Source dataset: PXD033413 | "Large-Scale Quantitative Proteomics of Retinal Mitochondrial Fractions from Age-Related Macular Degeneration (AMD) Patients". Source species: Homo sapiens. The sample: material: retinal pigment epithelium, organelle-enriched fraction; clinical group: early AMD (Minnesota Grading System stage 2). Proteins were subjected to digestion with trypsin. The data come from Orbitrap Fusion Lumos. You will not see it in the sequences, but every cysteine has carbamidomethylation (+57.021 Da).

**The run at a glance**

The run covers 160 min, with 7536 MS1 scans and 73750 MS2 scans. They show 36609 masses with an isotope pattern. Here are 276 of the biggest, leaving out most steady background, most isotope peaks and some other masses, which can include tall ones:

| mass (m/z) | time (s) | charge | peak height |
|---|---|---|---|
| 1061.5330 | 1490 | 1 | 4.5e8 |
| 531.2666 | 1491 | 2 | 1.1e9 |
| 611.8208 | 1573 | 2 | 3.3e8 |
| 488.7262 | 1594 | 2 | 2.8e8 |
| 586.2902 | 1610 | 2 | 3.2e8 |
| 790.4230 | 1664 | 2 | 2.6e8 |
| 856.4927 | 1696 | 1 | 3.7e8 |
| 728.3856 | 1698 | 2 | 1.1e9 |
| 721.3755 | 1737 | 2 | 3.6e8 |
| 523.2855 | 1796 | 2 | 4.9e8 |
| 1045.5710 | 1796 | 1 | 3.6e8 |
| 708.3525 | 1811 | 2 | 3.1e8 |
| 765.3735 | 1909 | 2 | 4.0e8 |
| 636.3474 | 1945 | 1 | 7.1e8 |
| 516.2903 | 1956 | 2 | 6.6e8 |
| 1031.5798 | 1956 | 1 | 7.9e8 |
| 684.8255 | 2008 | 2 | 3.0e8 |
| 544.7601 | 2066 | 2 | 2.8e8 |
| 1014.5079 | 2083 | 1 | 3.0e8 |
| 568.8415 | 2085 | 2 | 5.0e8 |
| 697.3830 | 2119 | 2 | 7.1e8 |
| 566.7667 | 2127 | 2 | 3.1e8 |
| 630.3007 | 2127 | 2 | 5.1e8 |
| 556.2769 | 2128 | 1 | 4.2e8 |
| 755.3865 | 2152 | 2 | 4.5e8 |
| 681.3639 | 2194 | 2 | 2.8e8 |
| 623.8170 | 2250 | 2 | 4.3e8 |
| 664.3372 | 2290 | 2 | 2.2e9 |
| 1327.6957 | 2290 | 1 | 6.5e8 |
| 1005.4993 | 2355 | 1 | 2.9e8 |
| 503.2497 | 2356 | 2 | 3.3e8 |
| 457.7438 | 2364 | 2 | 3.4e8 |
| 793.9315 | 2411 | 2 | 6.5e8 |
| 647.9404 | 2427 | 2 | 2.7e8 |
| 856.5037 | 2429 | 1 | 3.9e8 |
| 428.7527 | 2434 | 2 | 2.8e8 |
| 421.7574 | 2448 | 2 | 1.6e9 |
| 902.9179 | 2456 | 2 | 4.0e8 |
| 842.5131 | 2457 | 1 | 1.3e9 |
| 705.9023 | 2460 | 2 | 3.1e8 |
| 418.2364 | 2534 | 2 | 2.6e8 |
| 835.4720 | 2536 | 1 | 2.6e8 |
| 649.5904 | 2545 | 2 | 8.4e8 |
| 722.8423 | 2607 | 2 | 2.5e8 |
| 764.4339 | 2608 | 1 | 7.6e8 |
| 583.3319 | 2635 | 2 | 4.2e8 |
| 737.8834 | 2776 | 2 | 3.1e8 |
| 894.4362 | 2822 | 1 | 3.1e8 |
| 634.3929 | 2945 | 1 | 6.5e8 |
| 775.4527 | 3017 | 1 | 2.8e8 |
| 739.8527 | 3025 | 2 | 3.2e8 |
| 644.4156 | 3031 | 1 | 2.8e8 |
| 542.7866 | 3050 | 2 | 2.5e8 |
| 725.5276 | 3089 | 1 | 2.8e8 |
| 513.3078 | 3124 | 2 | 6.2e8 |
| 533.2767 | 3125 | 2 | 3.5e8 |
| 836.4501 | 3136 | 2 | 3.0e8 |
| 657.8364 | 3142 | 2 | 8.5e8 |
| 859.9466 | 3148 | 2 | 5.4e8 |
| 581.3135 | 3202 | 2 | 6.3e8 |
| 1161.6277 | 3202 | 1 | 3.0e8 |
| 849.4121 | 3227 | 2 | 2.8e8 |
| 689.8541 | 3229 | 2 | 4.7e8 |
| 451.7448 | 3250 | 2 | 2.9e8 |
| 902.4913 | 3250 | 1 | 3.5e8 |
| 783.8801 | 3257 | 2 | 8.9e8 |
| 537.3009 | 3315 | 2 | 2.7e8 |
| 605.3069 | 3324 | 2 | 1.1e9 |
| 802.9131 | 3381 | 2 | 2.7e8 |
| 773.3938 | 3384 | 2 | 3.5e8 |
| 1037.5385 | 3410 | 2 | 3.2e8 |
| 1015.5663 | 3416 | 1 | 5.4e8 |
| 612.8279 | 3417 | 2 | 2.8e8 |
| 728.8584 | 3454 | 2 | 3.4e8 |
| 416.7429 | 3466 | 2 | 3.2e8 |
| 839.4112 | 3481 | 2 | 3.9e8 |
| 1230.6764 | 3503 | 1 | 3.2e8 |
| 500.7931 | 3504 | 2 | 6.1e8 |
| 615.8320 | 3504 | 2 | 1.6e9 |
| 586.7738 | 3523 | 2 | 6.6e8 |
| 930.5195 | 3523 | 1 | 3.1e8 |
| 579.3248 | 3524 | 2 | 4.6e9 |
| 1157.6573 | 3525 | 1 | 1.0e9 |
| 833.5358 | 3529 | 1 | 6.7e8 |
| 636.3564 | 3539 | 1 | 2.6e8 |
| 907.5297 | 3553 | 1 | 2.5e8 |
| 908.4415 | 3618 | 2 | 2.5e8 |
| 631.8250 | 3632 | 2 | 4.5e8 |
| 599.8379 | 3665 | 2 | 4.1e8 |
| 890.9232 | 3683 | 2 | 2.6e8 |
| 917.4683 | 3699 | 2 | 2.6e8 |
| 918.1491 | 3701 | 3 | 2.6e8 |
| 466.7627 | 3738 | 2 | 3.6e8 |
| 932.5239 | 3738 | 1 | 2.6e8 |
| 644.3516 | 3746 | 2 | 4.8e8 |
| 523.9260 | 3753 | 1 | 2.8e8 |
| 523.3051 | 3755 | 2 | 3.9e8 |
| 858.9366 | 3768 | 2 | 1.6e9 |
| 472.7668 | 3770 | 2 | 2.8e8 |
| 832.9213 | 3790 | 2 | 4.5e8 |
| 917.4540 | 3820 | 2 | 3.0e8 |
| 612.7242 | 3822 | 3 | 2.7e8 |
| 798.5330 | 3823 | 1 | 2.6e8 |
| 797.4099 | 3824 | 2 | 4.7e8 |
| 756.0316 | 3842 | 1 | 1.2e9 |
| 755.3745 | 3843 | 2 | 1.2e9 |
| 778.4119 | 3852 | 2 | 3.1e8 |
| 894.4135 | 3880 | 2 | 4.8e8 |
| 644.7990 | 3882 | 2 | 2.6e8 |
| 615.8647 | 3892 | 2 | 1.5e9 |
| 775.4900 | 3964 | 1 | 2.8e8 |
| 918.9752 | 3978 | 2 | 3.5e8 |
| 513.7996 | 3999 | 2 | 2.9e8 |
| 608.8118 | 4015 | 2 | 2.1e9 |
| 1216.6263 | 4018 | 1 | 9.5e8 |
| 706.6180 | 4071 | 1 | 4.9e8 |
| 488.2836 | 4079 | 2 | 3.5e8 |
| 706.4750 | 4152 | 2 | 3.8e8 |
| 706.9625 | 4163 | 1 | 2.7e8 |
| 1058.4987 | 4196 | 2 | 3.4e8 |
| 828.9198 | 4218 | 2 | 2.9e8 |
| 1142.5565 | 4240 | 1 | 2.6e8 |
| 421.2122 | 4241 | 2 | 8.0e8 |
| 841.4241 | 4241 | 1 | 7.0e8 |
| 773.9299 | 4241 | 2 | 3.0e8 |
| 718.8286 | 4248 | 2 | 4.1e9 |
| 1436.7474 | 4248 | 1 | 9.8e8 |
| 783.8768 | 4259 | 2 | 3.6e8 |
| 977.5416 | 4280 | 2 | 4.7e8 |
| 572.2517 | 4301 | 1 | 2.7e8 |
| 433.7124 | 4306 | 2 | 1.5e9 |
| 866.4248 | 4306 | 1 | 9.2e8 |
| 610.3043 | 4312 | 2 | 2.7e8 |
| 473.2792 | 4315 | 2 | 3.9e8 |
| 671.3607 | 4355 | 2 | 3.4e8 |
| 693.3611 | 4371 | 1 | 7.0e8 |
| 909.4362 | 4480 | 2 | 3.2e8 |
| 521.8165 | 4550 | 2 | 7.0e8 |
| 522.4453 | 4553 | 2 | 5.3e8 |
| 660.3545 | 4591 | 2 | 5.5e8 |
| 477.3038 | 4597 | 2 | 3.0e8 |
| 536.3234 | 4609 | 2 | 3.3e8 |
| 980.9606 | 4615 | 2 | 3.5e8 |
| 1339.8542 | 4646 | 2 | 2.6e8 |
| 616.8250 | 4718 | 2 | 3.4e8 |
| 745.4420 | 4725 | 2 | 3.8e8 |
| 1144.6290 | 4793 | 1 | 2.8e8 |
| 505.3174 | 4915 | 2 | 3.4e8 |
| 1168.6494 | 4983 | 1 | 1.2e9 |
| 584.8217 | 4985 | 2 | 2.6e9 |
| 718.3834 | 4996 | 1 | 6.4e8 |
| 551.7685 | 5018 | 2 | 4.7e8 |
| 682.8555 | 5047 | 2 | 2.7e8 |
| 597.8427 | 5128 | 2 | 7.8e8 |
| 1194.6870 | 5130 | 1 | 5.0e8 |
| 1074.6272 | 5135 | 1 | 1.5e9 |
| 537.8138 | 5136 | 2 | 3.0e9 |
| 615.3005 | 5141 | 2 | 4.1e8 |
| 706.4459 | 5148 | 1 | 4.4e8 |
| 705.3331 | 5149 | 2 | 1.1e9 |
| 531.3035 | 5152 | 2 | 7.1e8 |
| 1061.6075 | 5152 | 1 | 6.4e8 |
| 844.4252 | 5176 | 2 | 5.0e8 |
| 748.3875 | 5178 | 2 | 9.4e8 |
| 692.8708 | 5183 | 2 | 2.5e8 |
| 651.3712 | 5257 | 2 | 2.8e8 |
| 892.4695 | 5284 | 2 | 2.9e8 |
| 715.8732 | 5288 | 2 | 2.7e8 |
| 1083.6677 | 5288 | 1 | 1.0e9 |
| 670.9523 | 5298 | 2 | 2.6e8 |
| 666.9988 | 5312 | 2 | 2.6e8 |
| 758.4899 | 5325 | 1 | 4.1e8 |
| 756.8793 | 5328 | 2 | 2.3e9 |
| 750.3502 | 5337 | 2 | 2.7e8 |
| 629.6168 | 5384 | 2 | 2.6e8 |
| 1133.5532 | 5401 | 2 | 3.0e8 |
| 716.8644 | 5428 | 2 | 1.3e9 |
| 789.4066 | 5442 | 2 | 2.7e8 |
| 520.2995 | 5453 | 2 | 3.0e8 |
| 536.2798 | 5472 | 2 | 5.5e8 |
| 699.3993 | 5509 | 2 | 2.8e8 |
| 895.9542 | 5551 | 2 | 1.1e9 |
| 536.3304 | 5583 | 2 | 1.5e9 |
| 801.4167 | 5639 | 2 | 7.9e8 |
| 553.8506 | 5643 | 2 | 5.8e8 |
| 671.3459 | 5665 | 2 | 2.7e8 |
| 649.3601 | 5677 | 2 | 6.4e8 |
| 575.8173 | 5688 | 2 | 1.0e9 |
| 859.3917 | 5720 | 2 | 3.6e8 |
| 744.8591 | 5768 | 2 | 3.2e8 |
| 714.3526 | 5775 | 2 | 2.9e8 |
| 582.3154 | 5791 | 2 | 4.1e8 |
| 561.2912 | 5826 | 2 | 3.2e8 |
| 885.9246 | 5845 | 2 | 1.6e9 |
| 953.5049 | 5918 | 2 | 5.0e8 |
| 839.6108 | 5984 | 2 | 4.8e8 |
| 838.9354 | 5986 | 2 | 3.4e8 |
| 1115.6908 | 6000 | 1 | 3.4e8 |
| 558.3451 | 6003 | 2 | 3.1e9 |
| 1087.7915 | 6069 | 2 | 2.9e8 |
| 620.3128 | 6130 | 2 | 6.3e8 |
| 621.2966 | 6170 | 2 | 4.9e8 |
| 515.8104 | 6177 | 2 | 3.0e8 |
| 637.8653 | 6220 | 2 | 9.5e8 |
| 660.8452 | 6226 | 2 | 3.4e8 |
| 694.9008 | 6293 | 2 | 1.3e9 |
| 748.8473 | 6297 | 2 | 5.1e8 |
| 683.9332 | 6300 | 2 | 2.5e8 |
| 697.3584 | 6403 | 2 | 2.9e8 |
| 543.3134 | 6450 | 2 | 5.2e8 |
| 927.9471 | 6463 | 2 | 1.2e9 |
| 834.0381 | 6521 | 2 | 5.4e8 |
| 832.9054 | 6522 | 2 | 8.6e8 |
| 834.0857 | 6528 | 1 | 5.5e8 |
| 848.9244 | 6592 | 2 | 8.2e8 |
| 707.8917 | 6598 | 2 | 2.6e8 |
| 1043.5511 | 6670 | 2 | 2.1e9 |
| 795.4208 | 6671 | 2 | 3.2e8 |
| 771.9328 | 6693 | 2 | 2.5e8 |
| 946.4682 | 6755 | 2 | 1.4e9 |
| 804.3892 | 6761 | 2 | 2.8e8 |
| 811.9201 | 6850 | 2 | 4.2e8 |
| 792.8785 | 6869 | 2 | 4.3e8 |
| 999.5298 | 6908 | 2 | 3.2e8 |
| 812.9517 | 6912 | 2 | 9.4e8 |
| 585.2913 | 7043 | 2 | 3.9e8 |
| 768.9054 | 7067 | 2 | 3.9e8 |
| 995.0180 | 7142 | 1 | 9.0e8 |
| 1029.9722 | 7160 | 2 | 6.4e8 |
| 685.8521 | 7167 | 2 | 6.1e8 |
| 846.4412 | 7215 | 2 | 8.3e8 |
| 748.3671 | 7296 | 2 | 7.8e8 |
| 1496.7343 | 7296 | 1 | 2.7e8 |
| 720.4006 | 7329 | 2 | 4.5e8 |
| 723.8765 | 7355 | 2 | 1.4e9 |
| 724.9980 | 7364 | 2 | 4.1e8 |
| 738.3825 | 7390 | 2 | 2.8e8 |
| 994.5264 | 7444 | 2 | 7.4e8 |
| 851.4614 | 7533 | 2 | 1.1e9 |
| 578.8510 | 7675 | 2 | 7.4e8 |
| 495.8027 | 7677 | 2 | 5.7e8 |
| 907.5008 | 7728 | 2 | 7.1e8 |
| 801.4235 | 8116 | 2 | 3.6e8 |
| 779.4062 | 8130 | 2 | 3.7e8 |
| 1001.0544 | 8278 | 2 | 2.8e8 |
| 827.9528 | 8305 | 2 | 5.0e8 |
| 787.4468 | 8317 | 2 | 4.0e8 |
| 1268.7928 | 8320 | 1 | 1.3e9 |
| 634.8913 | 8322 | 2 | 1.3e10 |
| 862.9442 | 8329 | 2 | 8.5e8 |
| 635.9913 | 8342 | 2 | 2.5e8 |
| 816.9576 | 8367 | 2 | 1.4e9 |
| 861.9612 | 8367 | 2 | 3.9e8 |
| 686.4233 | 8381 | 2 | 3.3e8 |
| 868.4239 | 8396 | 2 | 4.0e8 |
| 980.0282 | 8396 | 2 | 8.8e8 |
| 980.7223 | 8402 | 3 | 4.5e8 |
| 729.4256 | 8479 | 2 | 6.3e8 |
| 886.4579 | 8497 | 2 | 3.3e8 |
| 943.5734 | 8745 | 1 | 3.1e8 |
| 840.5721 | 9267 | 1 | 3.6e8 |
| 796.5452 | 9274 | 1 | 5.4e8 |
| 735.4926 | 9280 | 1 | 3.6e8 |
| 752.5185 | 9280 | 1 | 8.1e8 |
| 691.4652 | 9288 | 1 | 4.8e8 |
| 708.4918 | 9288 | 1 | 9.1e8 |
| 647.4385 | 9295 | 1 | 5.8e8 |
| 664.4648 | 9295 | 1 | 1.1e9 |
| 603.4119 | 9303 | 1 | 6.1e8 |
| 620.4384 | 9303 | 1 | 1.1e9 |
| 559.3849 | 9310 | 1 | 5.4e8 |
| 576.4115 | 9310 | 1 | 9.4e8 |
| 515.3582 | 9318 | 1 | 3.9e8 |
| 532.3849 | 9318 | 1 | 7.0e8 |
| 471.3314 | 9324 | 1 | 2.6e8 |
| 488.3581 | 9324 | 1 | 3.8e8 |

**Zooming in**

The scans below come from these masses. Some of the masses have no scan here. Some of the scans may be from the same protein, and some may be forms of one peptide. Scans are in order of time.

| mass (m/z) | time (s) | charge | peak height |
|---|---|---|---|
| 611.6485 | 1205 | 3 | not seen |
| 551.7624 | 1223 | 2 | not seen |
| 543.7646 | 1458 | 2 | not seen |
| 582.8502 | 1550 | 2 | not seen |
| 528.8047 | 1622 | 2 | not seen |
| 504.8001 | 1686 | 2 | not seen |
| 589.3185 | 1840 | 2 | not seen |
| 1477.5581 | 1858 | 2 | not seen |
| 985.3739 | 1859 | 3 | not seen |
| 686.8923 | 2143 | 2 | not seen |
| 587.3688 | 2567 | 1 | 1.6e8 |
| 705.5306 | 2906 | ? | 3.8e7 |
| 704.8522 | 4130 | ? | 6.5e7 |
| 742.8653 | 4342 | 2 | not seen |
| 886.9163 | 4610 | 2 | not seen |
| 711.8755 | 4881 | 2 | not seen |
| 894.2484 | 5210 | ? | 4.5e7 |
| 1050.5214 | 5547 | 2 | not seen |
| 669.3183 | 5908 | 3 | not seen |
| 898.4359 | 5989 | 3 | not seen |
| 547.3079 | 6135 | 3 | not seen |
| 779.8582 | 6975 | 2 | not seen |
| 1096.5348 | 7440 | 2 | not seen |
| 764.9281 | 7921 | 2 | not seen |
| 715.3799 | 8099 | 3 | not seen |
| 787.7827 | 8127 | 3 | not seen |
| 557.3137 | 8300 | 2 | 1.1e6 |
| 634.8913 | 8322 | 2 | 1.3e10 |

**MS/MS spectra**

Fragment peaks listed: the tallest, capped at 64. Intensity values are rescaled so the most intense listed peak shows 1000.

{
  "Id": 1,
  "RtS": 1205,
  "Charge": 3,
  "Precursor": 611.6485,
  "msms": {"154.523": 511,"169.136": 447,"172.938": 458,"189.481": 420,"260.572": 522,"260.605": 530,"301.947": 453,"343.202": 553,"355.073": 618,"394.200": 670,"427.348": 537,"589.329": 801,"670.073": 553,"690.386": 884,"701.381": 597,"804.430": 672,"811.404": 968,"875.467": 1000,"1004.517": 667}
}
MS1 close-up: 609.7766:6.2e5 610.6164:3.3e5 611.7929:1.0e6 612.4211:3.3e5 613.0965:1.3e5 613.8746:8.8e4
Call: KTLQTEQEANTEGQKK
Assignment confidence: 0.90
Fragment annotation: 875.467: y8; 690.386: y6; 589.329: y5; 804.430: y7; 394.200: y7-NH3(2+); 1004.517: y9; 701.381: b6; 343.202: int(TLQ)

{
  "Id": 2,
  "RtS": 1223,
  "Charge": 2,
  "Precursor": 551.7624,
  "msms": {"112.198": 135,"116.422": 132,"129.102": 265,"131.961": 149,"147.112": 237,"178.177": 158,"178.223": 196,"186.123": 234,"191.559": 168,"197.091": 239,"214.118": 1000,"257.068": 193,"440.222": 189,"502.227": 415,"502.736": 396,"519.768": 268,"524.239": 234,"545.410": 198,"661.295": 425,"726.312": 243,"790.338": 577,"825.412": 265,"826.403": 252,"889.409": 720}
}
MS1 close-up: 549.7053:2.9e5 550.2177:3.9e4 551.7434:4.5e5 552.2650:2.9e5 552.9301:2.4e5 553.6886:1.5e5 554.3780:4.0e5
Call: VNVEHM(+15.99)TEK
Assignment confidence: 0.99
Fragment annotation: 214.118: b2; 889.409: y7; 790.338: y6; 661.295: y5; 502.227: y8(2+); 825.412: y7-CH4SO; 129.102: y1-H2O; 726.312: b6; 197.091: b2-NH3; 147.112: y1; 524.239: y4; 186.123: a2

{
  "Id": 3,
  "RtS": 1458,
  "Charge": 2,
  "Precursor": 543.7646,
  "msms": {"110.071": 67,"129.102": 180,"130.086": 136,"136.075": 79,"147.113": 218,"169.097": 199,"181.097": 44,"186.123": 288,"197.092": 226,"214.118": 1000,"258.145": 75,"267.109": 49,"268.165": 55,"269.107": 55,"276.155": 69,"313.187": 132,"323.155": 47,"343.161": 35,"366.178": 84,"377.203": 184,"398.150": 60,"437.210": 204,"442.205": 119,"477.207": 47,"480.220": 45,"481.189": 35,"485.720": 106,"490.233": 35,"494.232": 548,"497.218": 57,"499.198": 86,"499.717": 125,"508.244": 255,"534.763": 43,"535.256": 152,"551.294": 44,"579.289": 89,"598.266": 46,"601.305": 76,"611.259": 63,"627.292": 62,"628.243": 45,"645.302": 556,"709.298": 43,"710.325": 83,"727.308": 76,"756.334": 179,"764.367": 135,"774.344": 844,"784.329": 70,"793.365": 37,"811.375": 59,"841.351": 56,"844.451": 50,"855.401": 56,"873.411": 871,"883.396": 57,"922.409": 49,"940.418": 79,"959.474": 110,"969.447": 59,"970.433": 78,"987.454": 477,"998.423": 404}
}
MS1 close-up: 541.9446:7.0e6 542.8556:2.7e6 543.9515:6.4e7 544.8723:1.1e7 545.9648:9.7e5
Relative to scan 2, the neutral mass is about 16.00 Da lighter. Shared peaks include that scan's b2 and y1. Moved by the same mass: that scan's b6 to 710.325, y4 to 508.244, y5 to 645.302, y6 to 774.344, y7 to 873.411.
Call: VNVEHMTEK
Assignment confidence: 0.99
Fragment annotation: 214.118: b2; 873.411: y7; 774.344: y6; 645.302: y5; 494.232: y8(2+); 987.454: y8; 186.123: a2; 508.244: y4; 197.092: b2-NH3; 147.113: y1; 437.210: y7(2+); 377.203: y3; 129.102: y1-H2O; 756.334: y6-H2O; 535.256: parent-NH3(2+); 130.086: y1-NH3; 313.187: b3; 485.720: y8-NH3(2+); 579.289: b5; 499.198: int(EHMT); 366.178: int(VEH); 710.325: b6; 940.418: b8; 970.433: y8-NH3; 258.145: y2-H2O; 276.155: y2; 110.071: imm(H); 627.292: y5-H2O; 398.150: int(EHM); 811.375: b7; 969.447: y8-H2O; 497.218: int(VEHM); 855.401: y7-H2O; 269.107: int(HM); 267.109: int(EH); 922.409: b8-H2O; 323.155: y5(2+); 480.220: int(NVEH); 551.294: a5; 534.763: parent-H2O(2+); 793.365: b7-H2O; 343.161: int(NVE); 490.233: y4-H2O

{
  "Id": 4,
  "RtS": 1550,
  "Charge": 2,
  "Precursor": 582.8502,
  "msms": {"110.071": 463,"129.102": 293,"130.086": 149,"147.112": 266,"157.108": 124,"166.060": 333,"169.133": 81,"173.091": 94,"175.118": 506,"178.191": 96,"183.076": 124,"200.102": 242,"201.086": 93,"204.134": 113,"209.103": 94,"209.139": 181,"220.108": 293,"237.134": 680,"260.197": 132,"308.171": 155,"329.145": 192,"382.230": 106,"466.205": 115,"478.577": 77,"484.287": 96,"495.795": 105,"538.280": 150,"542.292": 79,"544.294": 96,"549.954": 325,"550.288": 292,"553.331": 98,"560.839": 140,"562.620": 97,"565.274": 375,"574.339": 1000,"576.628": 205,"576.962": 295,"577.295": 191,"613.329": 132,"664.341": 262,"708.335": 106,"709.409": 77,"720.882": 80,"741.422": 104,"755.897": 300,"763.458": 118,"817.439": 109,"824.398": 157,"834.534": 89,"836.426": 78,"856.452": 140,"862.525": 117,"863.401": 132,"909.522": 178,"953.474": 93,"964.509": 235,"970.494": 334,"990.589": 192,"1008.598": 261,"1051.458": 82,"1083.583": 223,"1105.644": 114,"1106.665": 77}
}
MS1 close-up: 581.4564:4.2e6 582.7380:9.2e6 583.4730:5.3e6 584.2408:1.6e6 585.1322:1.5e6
Call: RVTVLGHVQR
Assignment confidence: 0.99
Fragment annotation: 574.339: parent-NH3(2+); 175.118: y1; 110.071: imm(H); 1008.598: y9; 990.589: b9; 909.522: y8; 308.171: int(LGH); 157.108: y1-H2O; 763.458: b7; 862.525: b8; 382.230: b7(2+); 495.795: b9(2+); 834.534: a8; 709.409: y6

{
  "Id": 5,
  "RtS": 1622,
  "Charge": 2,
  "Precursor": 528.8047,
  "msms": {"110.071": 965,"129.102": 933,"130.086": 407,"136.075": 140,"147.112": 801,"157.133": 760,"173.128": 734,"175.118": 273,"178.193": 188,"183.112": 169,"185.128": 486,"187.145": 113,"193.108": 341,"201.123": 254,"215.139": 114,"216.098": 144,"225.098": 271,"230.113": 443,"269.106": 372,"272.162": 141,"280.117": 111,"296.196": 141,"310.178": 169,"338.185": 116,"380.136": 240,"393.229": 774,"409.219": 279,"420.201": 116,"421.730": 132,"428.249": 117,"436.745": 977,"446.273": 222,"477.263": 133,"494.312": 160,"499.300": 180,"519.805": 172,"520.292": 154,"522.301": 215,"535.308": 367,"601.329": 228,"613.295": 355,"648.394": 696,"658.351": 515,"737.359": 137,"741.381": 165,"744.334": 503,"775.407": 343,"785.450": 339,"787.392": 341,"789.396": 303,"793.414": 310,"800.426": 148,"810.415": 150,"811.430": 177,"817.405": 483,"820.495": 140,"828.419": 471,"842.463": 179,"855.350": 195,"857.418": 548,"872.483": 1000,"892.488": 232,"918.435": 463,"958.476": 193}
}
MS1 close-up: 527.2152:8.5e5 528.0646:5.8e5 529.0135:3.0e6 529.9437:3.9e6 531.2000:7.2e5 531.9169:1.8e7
Call: ALSHLSTTVK
Assignment confidence: 0.99
Fragment annotation: 872.483: y8; 436.745: y8(2+); 110.071: imm(H); 129.102: y1-H2O; 147.112: y1; 393.229: y7(2+); 157.133: a2; 173.128: int(LS-CO); 648.394: y6; 185.128: b2; 130.086: y1-NH3; 535.308: y5; 785.450: y7; 793.414: b8-H2O; 409.219: b4; 225.098: int(SH); 201.123: int(LS); 892.488: b9-H2O; 522.301: b5; 811.430: b8; 519.805: parent-H2O(2+); 183.112: int(LS-H2O); 520.292: parent-NH3(2+); 272.162: b3
Likely co-fragmented peptide: HMEPDLSAR, 2+, precursor 528.25. Ions: 175.118: y1; 269.106: b2; 446.273: y4; 658.351: y6; 787.392: y7; 918.435: y8

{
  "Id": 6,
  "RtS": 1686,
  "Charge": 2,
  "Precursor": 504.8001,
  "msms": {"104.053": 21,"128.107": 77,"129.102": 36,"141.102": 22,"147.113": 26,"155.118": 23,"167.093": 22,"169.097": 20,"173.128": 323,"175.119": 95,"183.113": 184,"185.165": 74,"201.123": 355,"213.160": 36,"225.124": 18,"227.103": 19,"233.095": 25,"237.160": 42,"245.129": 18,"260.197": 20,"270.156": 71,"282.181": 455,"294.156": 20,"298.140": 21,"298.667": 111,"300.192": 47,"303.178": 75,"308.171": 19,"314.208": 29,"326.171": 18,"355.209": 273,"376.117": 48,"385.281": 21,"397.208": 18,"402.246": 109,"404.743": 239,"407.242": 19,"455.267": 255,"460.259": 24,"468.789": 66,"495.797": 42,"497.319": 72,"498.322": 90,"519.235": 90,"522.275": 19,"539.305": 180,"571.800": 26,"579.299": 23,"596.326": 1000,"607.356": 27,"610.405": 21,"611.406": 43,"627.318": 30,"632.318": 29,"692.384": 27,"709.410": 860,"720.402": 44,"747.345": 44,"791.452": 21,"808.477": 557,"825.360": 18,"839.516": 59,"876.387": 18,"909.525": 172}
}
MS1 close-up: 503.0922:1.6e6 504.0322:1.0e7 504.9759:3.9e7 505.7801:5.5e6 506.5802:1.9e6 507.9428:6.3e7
Compared with scan 4, this peptide measures about 156.10 Da lighter. Shared peaks include that scan's y1, y6 and y8. Shifted by that mass: that scan's b7 to 607.356 (b6 here).
Call: VTVLGHVQR
Assignment confidence: 0.99
Fragment annotation: 596.326: y5; 709.410: y6; 808.477: y7; 282.181: b3-H2O; 201.123: b2; 173.128: a2; 355.209: y6(2+); 455.267: y8(2+); 404.743: y7(2+); 183.113: b2-H2O; 539.305: y4; 909.525: y8; 298.667: y5(2+); 402.246: y3; 175.119: y1; 303.178: y2; 185.165: int(VL-CO); 270.156: y4(2+); 300.192: b3; 495.797: parent-H2O(2+); 213.160: int(VL); 314.208: int(TVL); 692.384: y6-NH3; 607.356: b6; 579.299: y5-NH3; 791.452: y7-NH3; 294.156: int(GHV); 308.171: int(LGH); 522.275: y4-NH3; 407.242: int(VLGH)
Likely co-fragmented peptide: APEVLPKPR, 2+, precursor 503.80. Ions: 169.097: b2; 298.140: b3; 397.208: b4; 497.319: y4; 610.405: y5

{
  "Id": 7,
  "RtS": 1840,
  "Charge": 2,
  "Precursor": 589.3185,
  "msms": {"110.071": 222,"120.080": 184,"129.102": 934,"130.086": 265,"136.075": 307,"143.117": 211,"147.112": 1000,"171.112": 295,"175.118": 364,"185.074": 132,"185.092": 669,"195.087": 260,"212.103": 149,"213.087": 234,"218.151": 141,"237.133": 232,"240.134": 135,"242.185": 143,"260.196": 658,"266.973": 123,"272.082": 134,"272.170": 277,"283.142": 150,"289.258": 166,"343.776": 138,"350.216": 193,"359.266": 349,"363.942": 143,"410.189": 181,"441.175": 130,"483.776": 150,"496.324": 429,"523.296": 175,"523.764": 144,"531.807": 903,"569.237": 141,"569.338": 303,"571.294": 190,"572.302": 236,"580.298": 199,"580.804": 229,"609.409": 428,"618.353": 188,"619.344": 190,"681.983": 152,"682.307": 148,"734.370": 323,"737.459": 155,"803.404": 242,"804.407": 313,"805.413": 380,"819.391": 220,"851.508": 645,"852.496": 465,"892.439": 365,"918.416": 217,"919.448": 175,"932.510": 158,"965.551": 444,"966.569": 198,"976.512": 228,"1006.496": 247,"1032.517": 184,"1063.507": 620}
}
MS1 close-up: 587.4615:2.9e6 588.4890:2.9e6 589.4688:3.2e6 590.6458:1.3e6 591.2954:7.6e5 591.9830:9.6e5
Call: DPNNQLHVIK
Assignment confidence: 0.99
Fragment annotation: 147.112: y1; 129.102: y1-H2O; 531.807: y9(2+); 185.092: a2; 260.196: y2; 851.508: y7; 965.551: y8; 496.324: y4; 609.409: y5; 359.266: y3; 130.086: y1-NH3; 213.087: b2; 237.133: int(HV); 580.804: parent-NH3(2+); 110.071: imm(H); 350.216: int(LHV); 410.189: b7(2+); 523.296: y9-NH3(2+); 737.459: y6; 212.103: int(PN); 682.307: b6; 242.185: y2-H2O; 569.237: b5; 441.175: b4

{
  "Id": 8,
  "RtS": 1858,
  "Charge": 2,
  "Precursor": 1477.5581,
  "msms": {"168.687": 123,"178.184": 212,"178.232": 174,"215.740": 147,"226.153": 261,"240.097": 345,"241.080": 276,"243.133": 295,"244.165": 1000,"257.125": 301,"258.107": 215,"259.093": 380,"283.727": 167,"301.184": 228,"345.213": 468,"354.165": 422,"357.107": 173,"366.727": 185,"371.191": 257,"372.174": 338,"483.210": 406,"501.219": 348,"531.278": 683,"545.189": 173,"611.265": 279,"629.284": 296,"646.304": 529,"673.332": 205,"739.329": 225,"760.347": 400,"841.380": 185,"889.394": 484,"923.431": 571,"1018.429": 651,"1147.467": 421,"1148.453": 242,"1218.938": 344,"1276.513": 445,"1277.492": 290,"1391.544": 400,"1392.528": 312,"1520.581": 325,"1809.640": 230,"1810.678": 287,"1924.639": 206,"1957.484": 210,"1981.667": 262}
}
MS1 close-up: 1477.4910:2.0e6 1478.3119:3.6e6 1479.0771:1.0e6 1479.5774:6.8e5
Call: EELEQQTDGDCEEDEEEENDGETPK
Assignment confidence: 0.99
Fragment annotation: 244.165: y2; 531.278: y5; 1018.429: y9; 646.304: y6; 889.394: y8; 345.213: y3; 1276.513: y11; 354.165: b3-H2O; 1147.467: y10; 483.210: b4-H2O; 1391.544: y12; 760.347: y7; 259.093: b2; 501.219: b4; 240.097: int(EQ-H2O); 1218.938: y21-NH3(2+); 372.174: b3; 1520.581: y13; 257.125: int(QQ); 629.284: b5; 243.133: int(EL); 611.265: b5-H2O; 241.080: b2-H2O; 226.153: y2-H2O; 371.191: int(LEQ); 1809.640: y15; 739.329: b6-H2O; 258.107: int(EQ)

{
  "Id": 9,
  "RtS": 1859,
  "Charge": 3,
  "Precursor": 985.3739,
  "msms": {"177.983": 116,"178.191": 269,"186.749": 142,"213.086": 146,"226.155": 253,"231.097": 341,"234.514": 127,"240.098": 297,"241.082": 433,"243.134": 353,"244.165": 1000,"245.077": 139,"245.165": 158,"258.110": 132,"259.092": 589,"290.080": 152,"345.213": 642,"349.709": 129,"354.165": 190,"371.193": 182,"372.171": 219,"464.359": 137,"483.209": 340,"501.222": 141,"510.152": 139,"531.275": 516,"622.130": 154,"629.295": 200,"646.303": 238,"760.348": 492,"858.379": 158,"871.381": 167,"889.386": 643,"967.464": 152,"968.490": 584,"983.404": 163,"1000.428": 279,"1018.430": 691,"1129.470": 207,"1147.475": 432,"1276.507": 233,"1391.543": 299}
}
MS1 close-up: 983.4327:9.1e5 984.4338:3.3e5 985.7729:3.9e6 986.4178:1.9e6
Same neutral mass as scan 8, at another charge and at about the same time. Recurring here: scan 8's y5, y6, y7, y8, y9, y10, y11 and y12.
Call: EELEQQTDGDCEEDEEEENDGETPK
Assignment confidence: 0.99
Fragment annotation: 244.165: y2; 1018.430: y9; 889.386: y8; 345.213: y3; 259.092: b2; 531.275: y5; 760.348: y7; 241.082: b2-H2O; 1147.475: y10; 243.134: int(EL); 231.097: a2; 483.209: b4-H2O; 1391.543: y12; 240.098: int(EQ-H2O); 1000.428: y9-H2O; 226.155: y2-H2O; 646.303: y6; 1276.507: y11; 1129.470: y10-H2O; 354.165: b3-H2O; 371.193: int(LEQ); 871.381: y8-H2O; 245.165: y2+i; 858.379: b7; 290.080: int(CE); 501.222: b4; 245.077: int(ED); 258.110: int(EQ)

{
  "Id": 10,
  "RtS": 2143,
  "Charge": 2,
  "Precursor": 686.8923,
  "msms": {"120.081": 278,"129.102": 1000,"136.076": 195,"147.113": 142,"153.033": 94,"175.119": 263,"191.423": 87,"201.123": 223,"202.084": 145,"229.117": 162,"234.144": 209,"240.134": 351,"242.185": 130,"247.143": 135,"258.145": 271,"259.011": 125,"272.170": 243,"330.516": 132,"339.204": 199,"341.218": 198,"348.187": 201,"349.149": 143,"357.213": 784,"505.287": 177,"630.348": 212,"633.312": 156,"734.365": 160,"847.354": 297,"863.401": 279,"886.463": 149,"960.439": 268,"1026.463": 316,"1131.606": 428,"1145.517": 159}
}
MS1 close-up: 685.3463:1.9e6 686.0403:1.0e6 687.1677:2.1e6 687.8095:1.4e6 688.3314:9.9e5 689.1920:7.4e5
Call: LKDLQQSLVNSK
Assignment confidence: 0.99
Fragment annotation: 129.102: y1-H2O; 357.213: b3; 1131.606: y10; 630.348: y11(2+); 234.144: y2; 348.187: y3; 339.204: b3-H2O; 886.463: y8-NH3; 147.113: y1; 242.185: b2

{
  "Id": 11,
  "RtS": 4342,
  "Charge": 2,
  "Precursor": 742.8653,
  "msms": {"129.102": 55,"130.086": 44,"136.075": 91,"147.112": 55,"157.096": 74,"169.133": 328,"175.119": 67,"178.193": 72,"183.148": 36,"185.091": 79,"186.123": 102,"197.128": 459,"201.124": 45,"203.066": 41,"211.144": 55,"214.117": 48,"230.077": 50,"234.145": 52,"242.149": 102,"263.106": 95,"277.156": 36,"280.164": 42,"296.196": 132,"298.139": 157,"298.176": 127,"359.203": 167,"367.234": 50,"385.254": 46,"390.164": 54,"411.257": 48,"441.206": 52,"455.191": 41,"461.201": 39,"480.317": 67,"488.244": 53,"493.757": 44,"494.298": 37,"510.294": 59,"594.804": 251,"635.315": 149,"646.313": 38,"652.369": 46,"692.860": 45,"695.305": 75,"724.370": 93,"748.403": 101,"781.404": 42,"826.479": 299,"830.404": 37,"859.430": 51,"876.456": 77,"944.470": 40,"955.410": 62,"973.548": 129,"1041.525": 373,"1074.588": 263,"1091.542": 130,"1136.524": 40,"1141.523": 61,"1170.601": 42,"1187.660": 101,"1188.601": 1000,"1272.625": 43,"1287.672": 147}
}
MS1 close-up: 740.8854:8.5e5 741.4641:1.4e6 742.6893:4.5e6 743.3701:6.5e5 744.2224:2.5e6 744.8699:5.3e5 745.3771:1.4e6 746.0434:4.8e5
Call: DSLQPYEAAYLSK
Assignment confidence: 0.90
Fragment annotation: 1041.525: y9; 298.139: b3-H2O; 136.075: imm(Y); 510.294: y4; 147.112: y1; 129.102: y1-H2O; 234.145: y2; 652.369: y6; 130.086: y1-NH3; 781.404: y7; 203.066: b2; 944.470: y8
Likely co-fragmented peptide: VPVPSQQLFEPSR, 2+, precursor 742.40. Ions: 175.119: y1; 197.128: b2; 296.196: b3; 359.203: y3; 488.244: y4; 635.315: y5; 748.403: y6; 876.456: y7; 1091.542: y9; 1188.601: y10; 1287.672: y11

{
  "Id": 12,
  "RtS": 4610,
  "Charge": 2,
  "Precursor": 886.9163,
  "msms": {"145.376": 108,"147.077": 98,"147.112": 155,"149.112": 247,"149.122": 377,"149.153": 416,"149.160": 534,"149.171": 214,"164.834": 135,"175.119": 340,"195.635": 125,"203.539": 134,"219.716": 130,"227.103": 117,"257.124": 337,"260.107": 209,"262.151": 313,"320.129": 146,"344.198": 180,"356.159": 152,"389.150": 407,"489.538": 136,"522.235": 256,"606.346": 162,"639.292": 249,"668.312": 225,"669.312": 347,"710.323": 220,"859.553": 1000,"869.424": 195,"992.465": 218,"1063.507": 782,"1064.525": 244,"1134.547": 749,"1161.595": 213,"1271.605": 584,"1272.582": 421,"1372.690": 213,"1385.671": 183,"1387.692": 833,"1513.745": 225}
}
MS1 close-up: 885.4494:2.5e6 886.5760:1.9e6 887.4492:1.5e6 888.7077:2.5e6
Call: MQELHAAEILDMESR
Assignment confidence: 0.99
Fragment annotation: 1063.507: y9; 1134.547: y10; 1271.605: y11; 389.150: b3; 175.119: y1; 262.151: y2; 522.235: y4; 639.292: b5; 1513.745: y13; 710.323: b6; 992.465: y8; 260.107: b2

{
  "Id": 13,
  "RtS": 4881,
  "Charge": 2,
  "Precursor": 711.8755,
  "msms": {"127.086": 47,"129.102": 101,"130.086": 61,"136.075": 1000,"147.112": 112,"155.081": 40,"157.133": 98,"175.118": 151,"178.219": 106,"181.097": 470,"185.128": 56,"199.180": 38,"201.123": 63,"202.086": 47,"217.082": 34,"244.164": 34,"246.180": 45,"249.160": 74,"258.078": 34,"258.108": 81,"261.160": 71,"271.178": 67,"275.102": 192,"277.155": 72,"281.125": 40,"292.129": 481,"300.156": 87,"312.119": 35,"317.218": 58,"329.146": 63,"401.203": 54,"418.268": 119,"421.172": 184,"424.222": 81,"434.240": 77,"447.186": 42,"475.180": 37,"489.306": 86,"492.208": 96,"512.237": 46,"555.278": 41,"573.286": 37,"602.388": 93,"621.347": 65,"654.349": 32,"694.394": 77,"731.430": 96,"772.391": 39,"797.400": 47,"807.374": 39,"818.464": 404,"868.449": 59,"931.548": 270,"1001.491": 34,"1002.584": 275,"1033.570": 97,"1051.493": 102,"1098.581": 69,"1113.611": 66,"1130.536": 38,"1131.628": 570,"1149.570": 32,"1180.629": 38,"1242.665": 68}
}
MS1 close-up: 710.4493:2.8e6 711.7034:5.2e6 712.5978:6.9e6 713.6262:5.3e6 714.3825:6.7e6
Call: YQEALSELATAVK
Assignment confidence: 0.99
Fragment annotation: 136.075: imm(Y); 1131.628: y11; 292.129: b2; 818.464: y8; 1002.584: y10; 931.548: y9; 275.102: b2-NH3; 421.172: b3; 418.268: y4; 147.112: y1; 129.102: y1-H2O; 157.133: int(AL-CO); 731.430: y7; 492.208: b4; 602.388: y6; 489.306: y5; 258.108: int(QE); 1242.665: y12-NH3; 1113.611: y11-H2O; 621.347: y12-H2O(2+); 201.123: int(LS); 329.146: int(QEA); 130.086: y1-NH3; 317.218: y3; 185.128: int(AL); 401.203: int(EALS); 246.180: y2; 475.180: b4-NH3; 217.082: int(SE)

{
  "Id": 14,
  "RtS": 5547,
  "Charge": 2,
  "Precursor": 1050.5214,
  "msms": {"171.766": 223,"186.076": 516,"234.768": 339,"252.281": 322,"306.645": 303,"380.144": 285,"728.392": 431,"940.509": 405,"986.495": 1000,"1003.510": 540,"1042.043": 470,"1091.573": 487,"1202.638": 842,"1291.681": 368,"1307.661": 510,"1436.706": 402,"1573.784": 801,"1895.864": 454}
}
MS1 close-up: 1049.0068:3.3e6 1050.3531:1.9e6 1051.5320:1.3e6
Call: GAALDVHESEPFSFAQGPLK
Assignment confidence: 0.90
Fragment annotation: 986.495: y18(2+); 1307.661: y12; 1436.706: y13

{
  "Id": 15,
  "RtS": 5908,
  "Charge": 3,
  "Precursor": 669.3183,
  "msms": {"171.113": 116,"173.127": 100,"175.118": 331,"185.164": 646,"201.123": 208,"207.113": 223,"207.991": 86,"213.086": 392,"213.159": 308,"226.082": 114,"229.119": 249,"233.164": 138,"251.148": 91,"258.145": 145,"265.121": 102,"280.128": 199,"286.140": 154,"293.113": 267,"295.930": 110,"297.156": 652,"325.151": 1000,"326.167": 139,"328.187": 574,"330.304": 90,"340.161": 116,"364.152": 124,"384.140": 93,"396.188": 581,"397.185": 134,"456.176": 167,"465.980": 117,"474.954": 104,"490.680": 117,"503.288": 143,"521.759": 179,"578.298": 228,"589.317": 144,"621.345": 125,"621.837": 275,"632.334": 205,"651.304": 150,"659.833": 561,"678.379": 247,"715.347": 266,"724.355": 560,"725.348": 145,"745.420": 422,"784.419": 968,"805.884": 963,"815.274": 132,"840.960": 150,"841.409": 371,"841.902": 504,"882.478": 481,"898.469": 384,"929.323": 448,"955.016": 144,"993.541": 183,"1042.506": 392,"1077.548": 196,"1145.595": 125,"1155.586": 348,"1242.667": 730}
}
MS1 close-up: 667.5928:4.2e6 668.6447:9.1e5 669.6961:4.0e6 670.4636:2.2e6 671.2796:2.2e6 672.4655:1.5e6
Call: (-17.03)-QNVAYEYLCHLEEAKR
Assignment confidence: 0.99
Fragment annotation: 325.151: b3; 805.884: y12(2+); 297.156: a3; 396.188: b4; 659.833: y10(2+); 724.355: y11(2+); 882.478: y7; 745.420: y6; 1042.506: y8; 841.409: y13(2+); 1155.586: y9; 175.118: y1; 293.113: int(YE); 715.347: y11-H2O(2+); 578.298: y9(2+); 632.334: y5; 521.759: y8(2+); 456.176: int(YEY); 503.288: y4; 364.152: int(AYE); 171.113: int(VA); 226.082: b2; 251.148: int(HL)

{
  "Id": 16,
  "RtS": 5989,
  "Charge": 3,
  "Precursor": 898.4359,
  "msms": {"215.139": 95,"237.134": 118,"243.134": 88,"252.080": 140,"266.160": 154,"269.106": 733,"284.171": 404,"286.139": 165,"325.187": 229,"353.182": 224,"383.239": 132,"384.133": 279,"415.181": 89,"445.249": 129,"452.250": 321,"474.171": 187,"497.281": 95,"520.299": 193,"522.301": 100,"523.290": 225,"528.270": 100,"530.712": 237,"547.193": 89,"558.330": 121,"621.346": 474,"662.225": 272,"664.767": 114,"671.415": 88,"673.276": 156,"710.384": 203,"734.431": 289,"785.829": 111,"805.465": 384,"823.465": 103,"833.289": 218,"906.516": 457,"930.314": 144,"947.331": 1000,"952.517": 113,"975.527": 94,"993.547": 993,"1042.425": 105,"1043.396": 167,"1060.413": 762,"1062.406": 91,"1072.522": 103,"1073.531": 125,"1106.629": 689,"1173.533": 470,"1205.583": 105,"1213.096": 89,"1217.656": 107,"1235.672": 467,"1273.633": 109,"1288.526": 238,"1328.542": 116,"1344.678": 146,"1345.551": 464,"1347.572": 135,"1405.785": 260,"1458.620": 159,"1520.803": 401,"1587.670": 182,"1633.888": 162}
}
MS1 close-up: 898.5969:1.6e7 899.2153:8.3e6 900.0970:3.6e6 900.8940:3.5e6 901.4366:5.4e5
Call: MHDYDGNNLLDGLELSTAITHVHK
Assignment confidence: 0.99
Fragment annotation: 947.331: b8; 993.547: y9; 1060.413: b9; 269.106: b2; 1106.629: y10; 621.346: y5; 1235.672: y11; 1345.551: b12; 906.516: y8; 284.171: y2; 1520.803: y14; 805.465: y7; 734.431: y6; 384.133: b3; 662.225: b5; 1405.785: y13; 1288.526: b11; 530.712: b9(2+); 833.289: b7; 520.299: y4; 474.171: b8(2+); 1587.670: b14; 1043.396: b9-NH3; 286.139: int(LDG); 1633.888: y15; 1458.620: b13; 673.276: b12(2+); 266.160: y2-H2O; 383.239: y3; 445.249: y8-NH3(2+); 237.134: int(HV); 664.767: b12-NH3(2+); 785.829: b14-NH3(2+); 1217.656: y11-H2O; 497.281: y9(2+); 215.139: int(IT); 975.527: y9-H2O; 547.193: b4; 415.181: int(DGLE); 1213.096: y22(2+); 243.134: int(LE)

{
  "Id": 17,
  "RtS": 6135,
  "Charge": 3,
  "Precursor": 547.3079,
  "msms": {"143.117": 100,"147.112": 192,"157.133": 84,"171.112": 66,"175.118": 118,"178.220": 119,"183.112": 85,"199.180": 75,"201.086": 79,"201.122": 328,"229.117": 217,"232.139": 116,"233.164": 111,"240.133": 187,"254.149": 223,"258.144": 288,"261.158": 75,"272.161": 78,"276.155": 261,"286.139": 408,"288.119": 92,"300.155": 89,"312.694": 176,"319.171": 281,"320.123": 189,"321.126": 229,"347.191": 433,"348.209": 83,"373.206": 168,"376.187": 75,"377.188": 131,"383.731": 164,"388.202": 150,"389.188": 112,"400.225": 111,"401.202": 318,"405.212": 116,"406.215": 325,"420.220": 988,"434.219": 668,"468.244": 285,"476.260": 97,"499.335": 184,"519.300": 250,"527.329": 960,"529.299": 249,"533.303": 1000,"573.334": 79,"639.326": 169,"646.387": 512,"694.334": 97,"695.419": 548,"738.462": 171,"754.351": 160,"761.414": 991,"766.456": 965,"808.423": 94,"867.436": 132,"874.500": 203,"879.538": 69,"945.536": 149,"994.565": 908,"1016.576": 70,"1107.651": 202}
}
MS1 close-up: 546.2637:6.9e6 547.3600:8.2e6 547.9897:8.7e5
Call: unassigned

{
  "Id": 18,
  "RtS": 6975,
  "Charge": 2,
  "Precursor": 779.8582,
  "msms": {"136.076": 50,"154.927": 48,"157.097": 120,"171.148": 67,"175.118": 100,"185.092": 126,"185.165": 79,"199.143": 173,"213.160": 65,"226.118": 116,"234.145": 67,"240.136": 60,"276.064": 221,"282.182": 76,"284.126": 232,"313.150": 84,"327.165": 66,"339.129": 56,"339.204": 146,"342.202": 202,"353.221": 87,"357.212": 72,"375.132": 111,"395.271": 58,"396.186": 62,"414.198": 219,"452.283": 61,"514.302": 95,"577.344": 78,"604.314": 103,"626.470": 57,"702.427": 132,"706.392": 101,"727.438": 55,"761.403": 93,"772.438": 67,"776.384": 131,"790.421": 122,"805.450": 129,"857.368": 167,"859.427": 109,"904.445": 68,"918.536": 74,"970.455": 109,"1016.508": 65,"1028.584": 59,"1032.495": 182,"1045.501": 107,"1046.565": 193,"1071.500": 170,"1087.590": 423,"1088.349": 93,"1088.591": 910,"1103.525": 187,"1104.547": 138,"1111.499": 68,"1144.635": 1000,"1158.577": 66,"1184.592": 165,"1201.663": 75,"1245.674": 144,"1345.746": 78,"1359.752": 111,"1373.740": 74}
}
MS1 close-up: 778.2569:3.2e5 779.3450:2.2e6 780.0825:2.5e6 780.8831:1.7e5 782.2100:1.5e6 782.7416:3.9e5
Call: DCVLTISEEMFSK
Assignment confidence: 0.90
Fragment annotation: 276.064: b2; 1071.500: y9; 857.368: y7; 1184.592: y10; 375.132: b3; 970.455: y8; 234.145: y2
Likely co-fragmented peptide: SPQTPELVEALAFR, 2+, precursor 779.42. Ions: 175.118: y1; 185.092: b2; 313.150: b3; 414.198: b4; 577.344: y5; 706.392: y6; 805.450: y7; 918.536: y8; 1144.635: y10; 1245.674: y11; 1373.740: y12

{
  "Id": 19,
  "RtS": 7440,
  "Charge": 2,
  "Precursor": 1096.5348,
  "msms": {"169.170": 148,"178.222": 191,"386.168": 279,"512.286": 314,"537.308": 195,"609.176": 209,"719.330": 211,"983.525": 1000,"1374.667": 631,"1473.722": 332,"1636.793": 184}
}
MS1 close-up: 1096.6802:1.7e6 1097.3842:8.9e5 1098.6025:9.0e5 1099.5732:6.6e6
Call: AVGADAAYVFEDPFNIHDLK
Assignment confidence: 0.90
Fragment annotation: 983.525: y8; 1374.667: y11; 1473.722: y12; 512.286: y4; 719.330: b8; 1636.793: y13

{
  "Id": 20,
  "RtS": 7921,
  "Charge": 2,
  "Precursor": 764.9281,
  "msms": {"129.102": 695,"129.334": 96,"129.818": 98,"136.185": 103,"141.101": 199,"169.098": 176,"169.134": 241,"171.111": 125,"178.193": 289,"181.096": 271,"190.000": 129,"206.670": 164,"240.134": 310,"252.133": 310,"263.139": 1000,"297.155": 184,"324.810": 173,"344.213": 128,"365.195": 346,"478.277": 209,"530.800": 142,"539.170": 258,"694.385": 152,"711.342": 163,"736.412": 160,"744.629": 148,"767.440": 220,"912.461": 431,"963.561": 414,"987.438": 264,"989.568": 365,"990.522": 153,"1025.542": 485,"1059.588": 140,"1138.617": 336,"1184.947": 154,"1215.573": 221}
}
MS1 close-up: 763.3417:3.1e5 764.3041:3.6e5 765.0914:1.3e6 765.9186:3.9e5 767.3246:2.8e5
Call: LNHLSFAELLKPF
Assignment confidence: 0.99
Fragment annotation: 263.139: y2; 1025.542: b9; 912.461: b8; 365.195: b3; 1138.617: b10; 478.277: b4

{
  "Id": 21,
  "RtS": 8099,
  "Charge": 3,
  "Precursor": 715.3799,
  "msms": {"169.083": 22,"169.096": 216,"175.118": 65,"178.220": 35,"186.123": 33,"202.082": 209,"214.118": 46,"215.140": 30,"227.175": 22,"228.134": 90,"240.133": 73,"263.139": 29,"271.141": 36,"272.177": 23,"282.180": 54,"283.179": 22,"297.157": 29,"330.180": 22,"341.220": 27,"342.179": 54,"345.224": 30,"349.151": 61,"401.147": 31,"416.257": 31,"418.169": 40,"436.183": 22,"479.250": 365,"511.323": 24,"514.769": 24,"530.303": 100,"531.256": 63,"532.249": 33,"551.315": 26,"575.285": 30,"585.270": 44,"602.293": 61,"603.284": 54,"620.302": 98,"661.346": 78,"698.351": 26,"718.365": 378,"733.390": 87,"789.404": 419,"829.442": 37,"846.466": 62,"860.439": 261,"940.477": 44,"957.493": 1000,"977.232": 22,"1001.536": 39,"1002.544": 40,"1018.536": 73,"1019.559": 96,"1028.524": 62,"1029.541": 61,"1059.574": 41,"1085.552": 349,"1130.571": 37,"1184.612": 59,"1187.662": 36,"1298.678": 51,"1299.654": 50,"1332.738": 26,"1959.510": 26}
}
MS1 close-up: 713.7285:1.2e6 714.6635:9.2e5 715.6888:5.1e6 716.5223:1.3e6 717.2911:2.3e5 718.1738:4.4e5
Call: SNFSLAILNVGAPAAGMNAAVR
Assignment confidence: 0.99
Fragment annotation: 957.493: y10; 789.404: y8; 718.365: y7; 479.250: y10(2+); 1085.552: y12; 860.439: y9; 169.096: int(AP); 202.082: b2; 530.303: y5; 620.302: b6; 228.134: int(LN); 733.390: b7; 661.346: y6; 240.133: int(APA); 175.118: y1; 531.256: b5-H2O; 1028.524: y11; 846.466: b8; 349.151: b3; 602.293: b6-H2O; 1184.612: y13; 342.179: int(NVGA); 603.284: b6-NH3; 1298.678: y14; 214.118: int(NV); 940.477: y10-NH3; 1059.574: b10; 418.169: b4-H2O; 829.442: b8-NH3; 271.141: int(NVG); 186.123: int(NV-CO); 416.257: y4; 345.224: y3; 297.157: int(GAPA); 341.220: int(ILN); 514.769: y11(2+); 436.183: b4; 227.175: int(IL)

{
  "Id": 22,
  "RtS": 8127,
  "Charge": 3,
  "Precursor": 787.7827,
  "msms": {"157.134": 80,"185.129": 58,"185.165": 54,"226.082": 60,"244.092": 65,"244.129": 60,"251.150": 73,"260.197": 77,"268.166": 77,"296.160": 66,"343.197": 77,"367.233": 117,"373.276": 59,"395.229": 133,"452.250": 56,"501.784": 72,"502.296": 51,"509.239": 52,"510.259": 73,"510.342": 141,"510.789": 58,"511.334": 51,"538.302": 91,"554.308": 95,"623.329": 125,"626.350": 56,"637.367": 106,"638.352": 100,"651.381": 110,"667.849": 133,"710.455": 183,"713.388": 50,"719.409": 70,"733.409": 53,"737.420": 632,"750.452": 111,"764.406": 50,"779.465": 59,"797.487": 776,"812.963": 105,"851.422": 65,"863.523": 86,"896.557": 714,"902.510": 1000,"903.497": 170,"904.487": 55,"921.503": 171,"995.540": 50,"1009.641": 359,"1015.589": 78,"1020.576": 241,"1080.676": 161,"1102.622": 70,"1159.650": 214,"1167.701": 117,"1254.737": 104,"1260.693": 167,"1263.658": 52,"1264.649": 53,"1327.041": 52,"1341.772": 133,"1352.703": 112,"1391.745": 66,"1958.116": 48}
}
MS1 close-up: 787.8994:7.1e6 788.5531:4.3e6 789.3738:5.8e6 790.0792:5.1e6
Call: (-17.03)-QAIVDKVPSVSSSALVSSLHLLK
Assignment confidence: 0.99
Fragment annotation: 797.487: y7; 896.557: y8; 737.420: b7; 1009.641: y9; 1020.576: b10; 710.455: y6; 921.503: b9; 903.497: b9-H2O; 1080.676: y10; 510.342: y4; 1341.772: y13; 667.849: b14-H2O(2+); 395.229: b4; 1167.701: y11; 367.233: a4; 1352.703: b14; 812.963: y16(2+); 1254.737: y12; 638.352: b6; 554.308: b11(2+); 268.166: a3; 343.197: int(VDK); 260.197: y2; 251.150: int(LH); 510.259: b5; 501.784: b10-H2O(2+); 719.409: b7-H2O; 296.160: b3; 244.129: int(DK); 373.276: y3; 510.789: b10(2+); 452.250: b9-H2O(2+); 904.487: b9-NH3; 1264.649: b13-NH3; 1263.658: b13-H2O
Likely co-fragmented peptide: ALMTGSLPGFVDVIR, 2+, precursor 788.43. Ions: 185.129: b2; 502.296: y4; 902.510: y8; 1015.589: y9; 1102.622: y10; 1159.650: y11; 1260.693: y12

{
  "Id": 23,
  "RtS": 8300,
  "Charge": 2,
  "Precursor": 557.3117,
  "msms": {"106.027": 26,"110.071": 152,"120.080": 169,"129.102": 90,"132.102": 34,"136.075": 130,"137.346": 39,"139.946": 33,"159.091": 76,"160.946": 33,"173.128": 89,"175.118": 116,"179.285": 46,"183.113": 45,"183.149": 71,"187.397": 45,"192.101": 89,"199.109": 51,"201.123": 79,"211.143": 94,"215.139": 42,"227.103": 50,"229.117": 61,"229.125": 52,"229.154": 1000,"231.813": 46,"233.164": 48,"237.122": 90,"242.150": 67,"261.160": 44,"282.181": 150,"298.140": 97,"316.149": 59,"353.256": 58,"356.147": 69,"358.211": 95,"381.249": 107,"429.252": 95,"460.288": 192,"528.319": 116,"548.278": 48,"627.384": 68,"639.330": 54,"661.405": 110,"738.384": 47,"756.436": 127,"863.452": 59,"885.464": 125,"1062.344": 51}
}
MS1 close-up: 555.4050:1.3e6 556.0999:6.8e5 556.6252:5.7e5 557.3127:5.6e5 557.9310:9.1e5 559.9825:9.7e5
Call: FPLAVVEEPI
Assignment confidence: 0.99
Fragment annotation: 229.154: y2; 120.080: imm(F); 282.181: int(PLA); 756.436: b7; 885.464: b8; 528.319: b5; 381.249: int(PLAV); 358.211: b3; 429.252: b4; 211.143: y2-H2O; 356.147: int(EEP); 627.384: b6; 132.102: y1

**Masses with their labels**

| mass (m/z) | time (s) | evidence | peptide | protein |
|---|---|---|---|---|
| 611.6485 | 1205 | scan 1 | KTLQTEQEANTEGQKK | AKAP9 |
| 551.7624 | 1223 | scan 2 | VNVEHM(+15.99)TEK | PFKL |
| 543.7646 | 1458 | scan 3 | VNVEHMTEK | PFKL |
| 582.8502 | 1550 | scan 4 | RVTVLGHVQR | PFKL (or a close relative) |
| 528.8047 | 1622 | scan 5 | ALSHLSTTVK | RAPGEF4 |
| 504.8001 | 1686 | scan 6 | VTVLGHVQR | PFKL (or a close relative) |
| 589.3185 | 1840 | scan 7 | DPNNQLHVIK | TRAPPC8 |
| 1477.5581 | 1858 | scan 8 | EELEQQTDGDCEEDEEEENDGETPK | SEC62 |
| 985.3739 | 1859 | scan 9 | EELEQQTDGDCEEDEEEENDGETPK | SEC62 |
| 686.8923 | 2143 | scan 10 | LKDLQQSLVNSK | AKAP9 |
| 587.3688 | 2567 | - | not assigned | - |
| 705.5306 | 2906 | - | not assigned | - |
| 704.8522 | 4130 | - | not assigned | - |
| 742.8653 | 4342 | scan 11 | DSLQPYEAAYLSK | COG5 |
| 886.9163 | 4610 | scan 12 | MQELHAAEILDMESR | AKAP9 |
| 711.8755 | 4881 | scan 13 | YQEALSELATAVK | C1orf43 |
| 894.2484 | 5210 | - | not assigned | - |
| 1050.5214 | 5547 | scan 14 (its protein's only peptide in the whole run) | GAALDVHESEPFSFAQGPLK | CTBP2 (or a close relative) (rests on one peptide) |
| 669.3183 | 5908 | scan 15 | (-17.03)-QNVAYEYLCHLEEAKR | IQGAP1 |
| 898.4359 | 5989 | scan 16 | MHDYDGNNLLDGLELSTAITHVHK | MCFD2 |
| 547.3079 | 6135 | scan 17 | not assigned | - |
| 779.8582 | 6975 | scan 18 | DCVLTISEEMFSK | AKAP9 |
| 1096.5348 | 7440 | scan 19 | AVGADAAYVFEDPFNIHDLK | PFKL |
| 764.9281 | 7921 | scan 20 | LNHLSFAELLKPF | TRAPPC8 |
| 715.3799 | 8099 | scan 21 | SNFSLAILNVGAPAAGMNAAVR | PFKL |
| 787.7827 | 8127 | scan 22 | (-17.03)-QAIVDKVPSVSSSALVSSLHLLK | COPG1 |
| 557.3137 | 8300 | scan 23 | FPLAVVEEPI | TRAPPC8 |
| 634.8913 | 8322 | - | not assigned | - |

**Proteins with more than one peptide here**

- Scans 1, 10, 12 and 18: 4 peptides of A-kinase anchor protein 9 (AKAP9, Q99996). These scans cover residues 702-713, 1543-1555, 2831-2845 and 3389-3404 of its 3907 residues.
- Scans 2, 3, 4, 6, 19 and 21: 5 peptides of ATP-dependent 6-phosphofructokinase, liver type (PFKL, P17858). These scans cover residues 292-301, 398-419 and 586-614 of its 780 residues. 2 of the peptides could also come from a close relative.
- Scans 7, 20 and 23: 3 peptides of Trafficking protein particle complex subunit 8 (TRAPPC8, Q9Y2L5). These scans cover residues 34-46, 57-66 and 746-755 of its 1435 residues.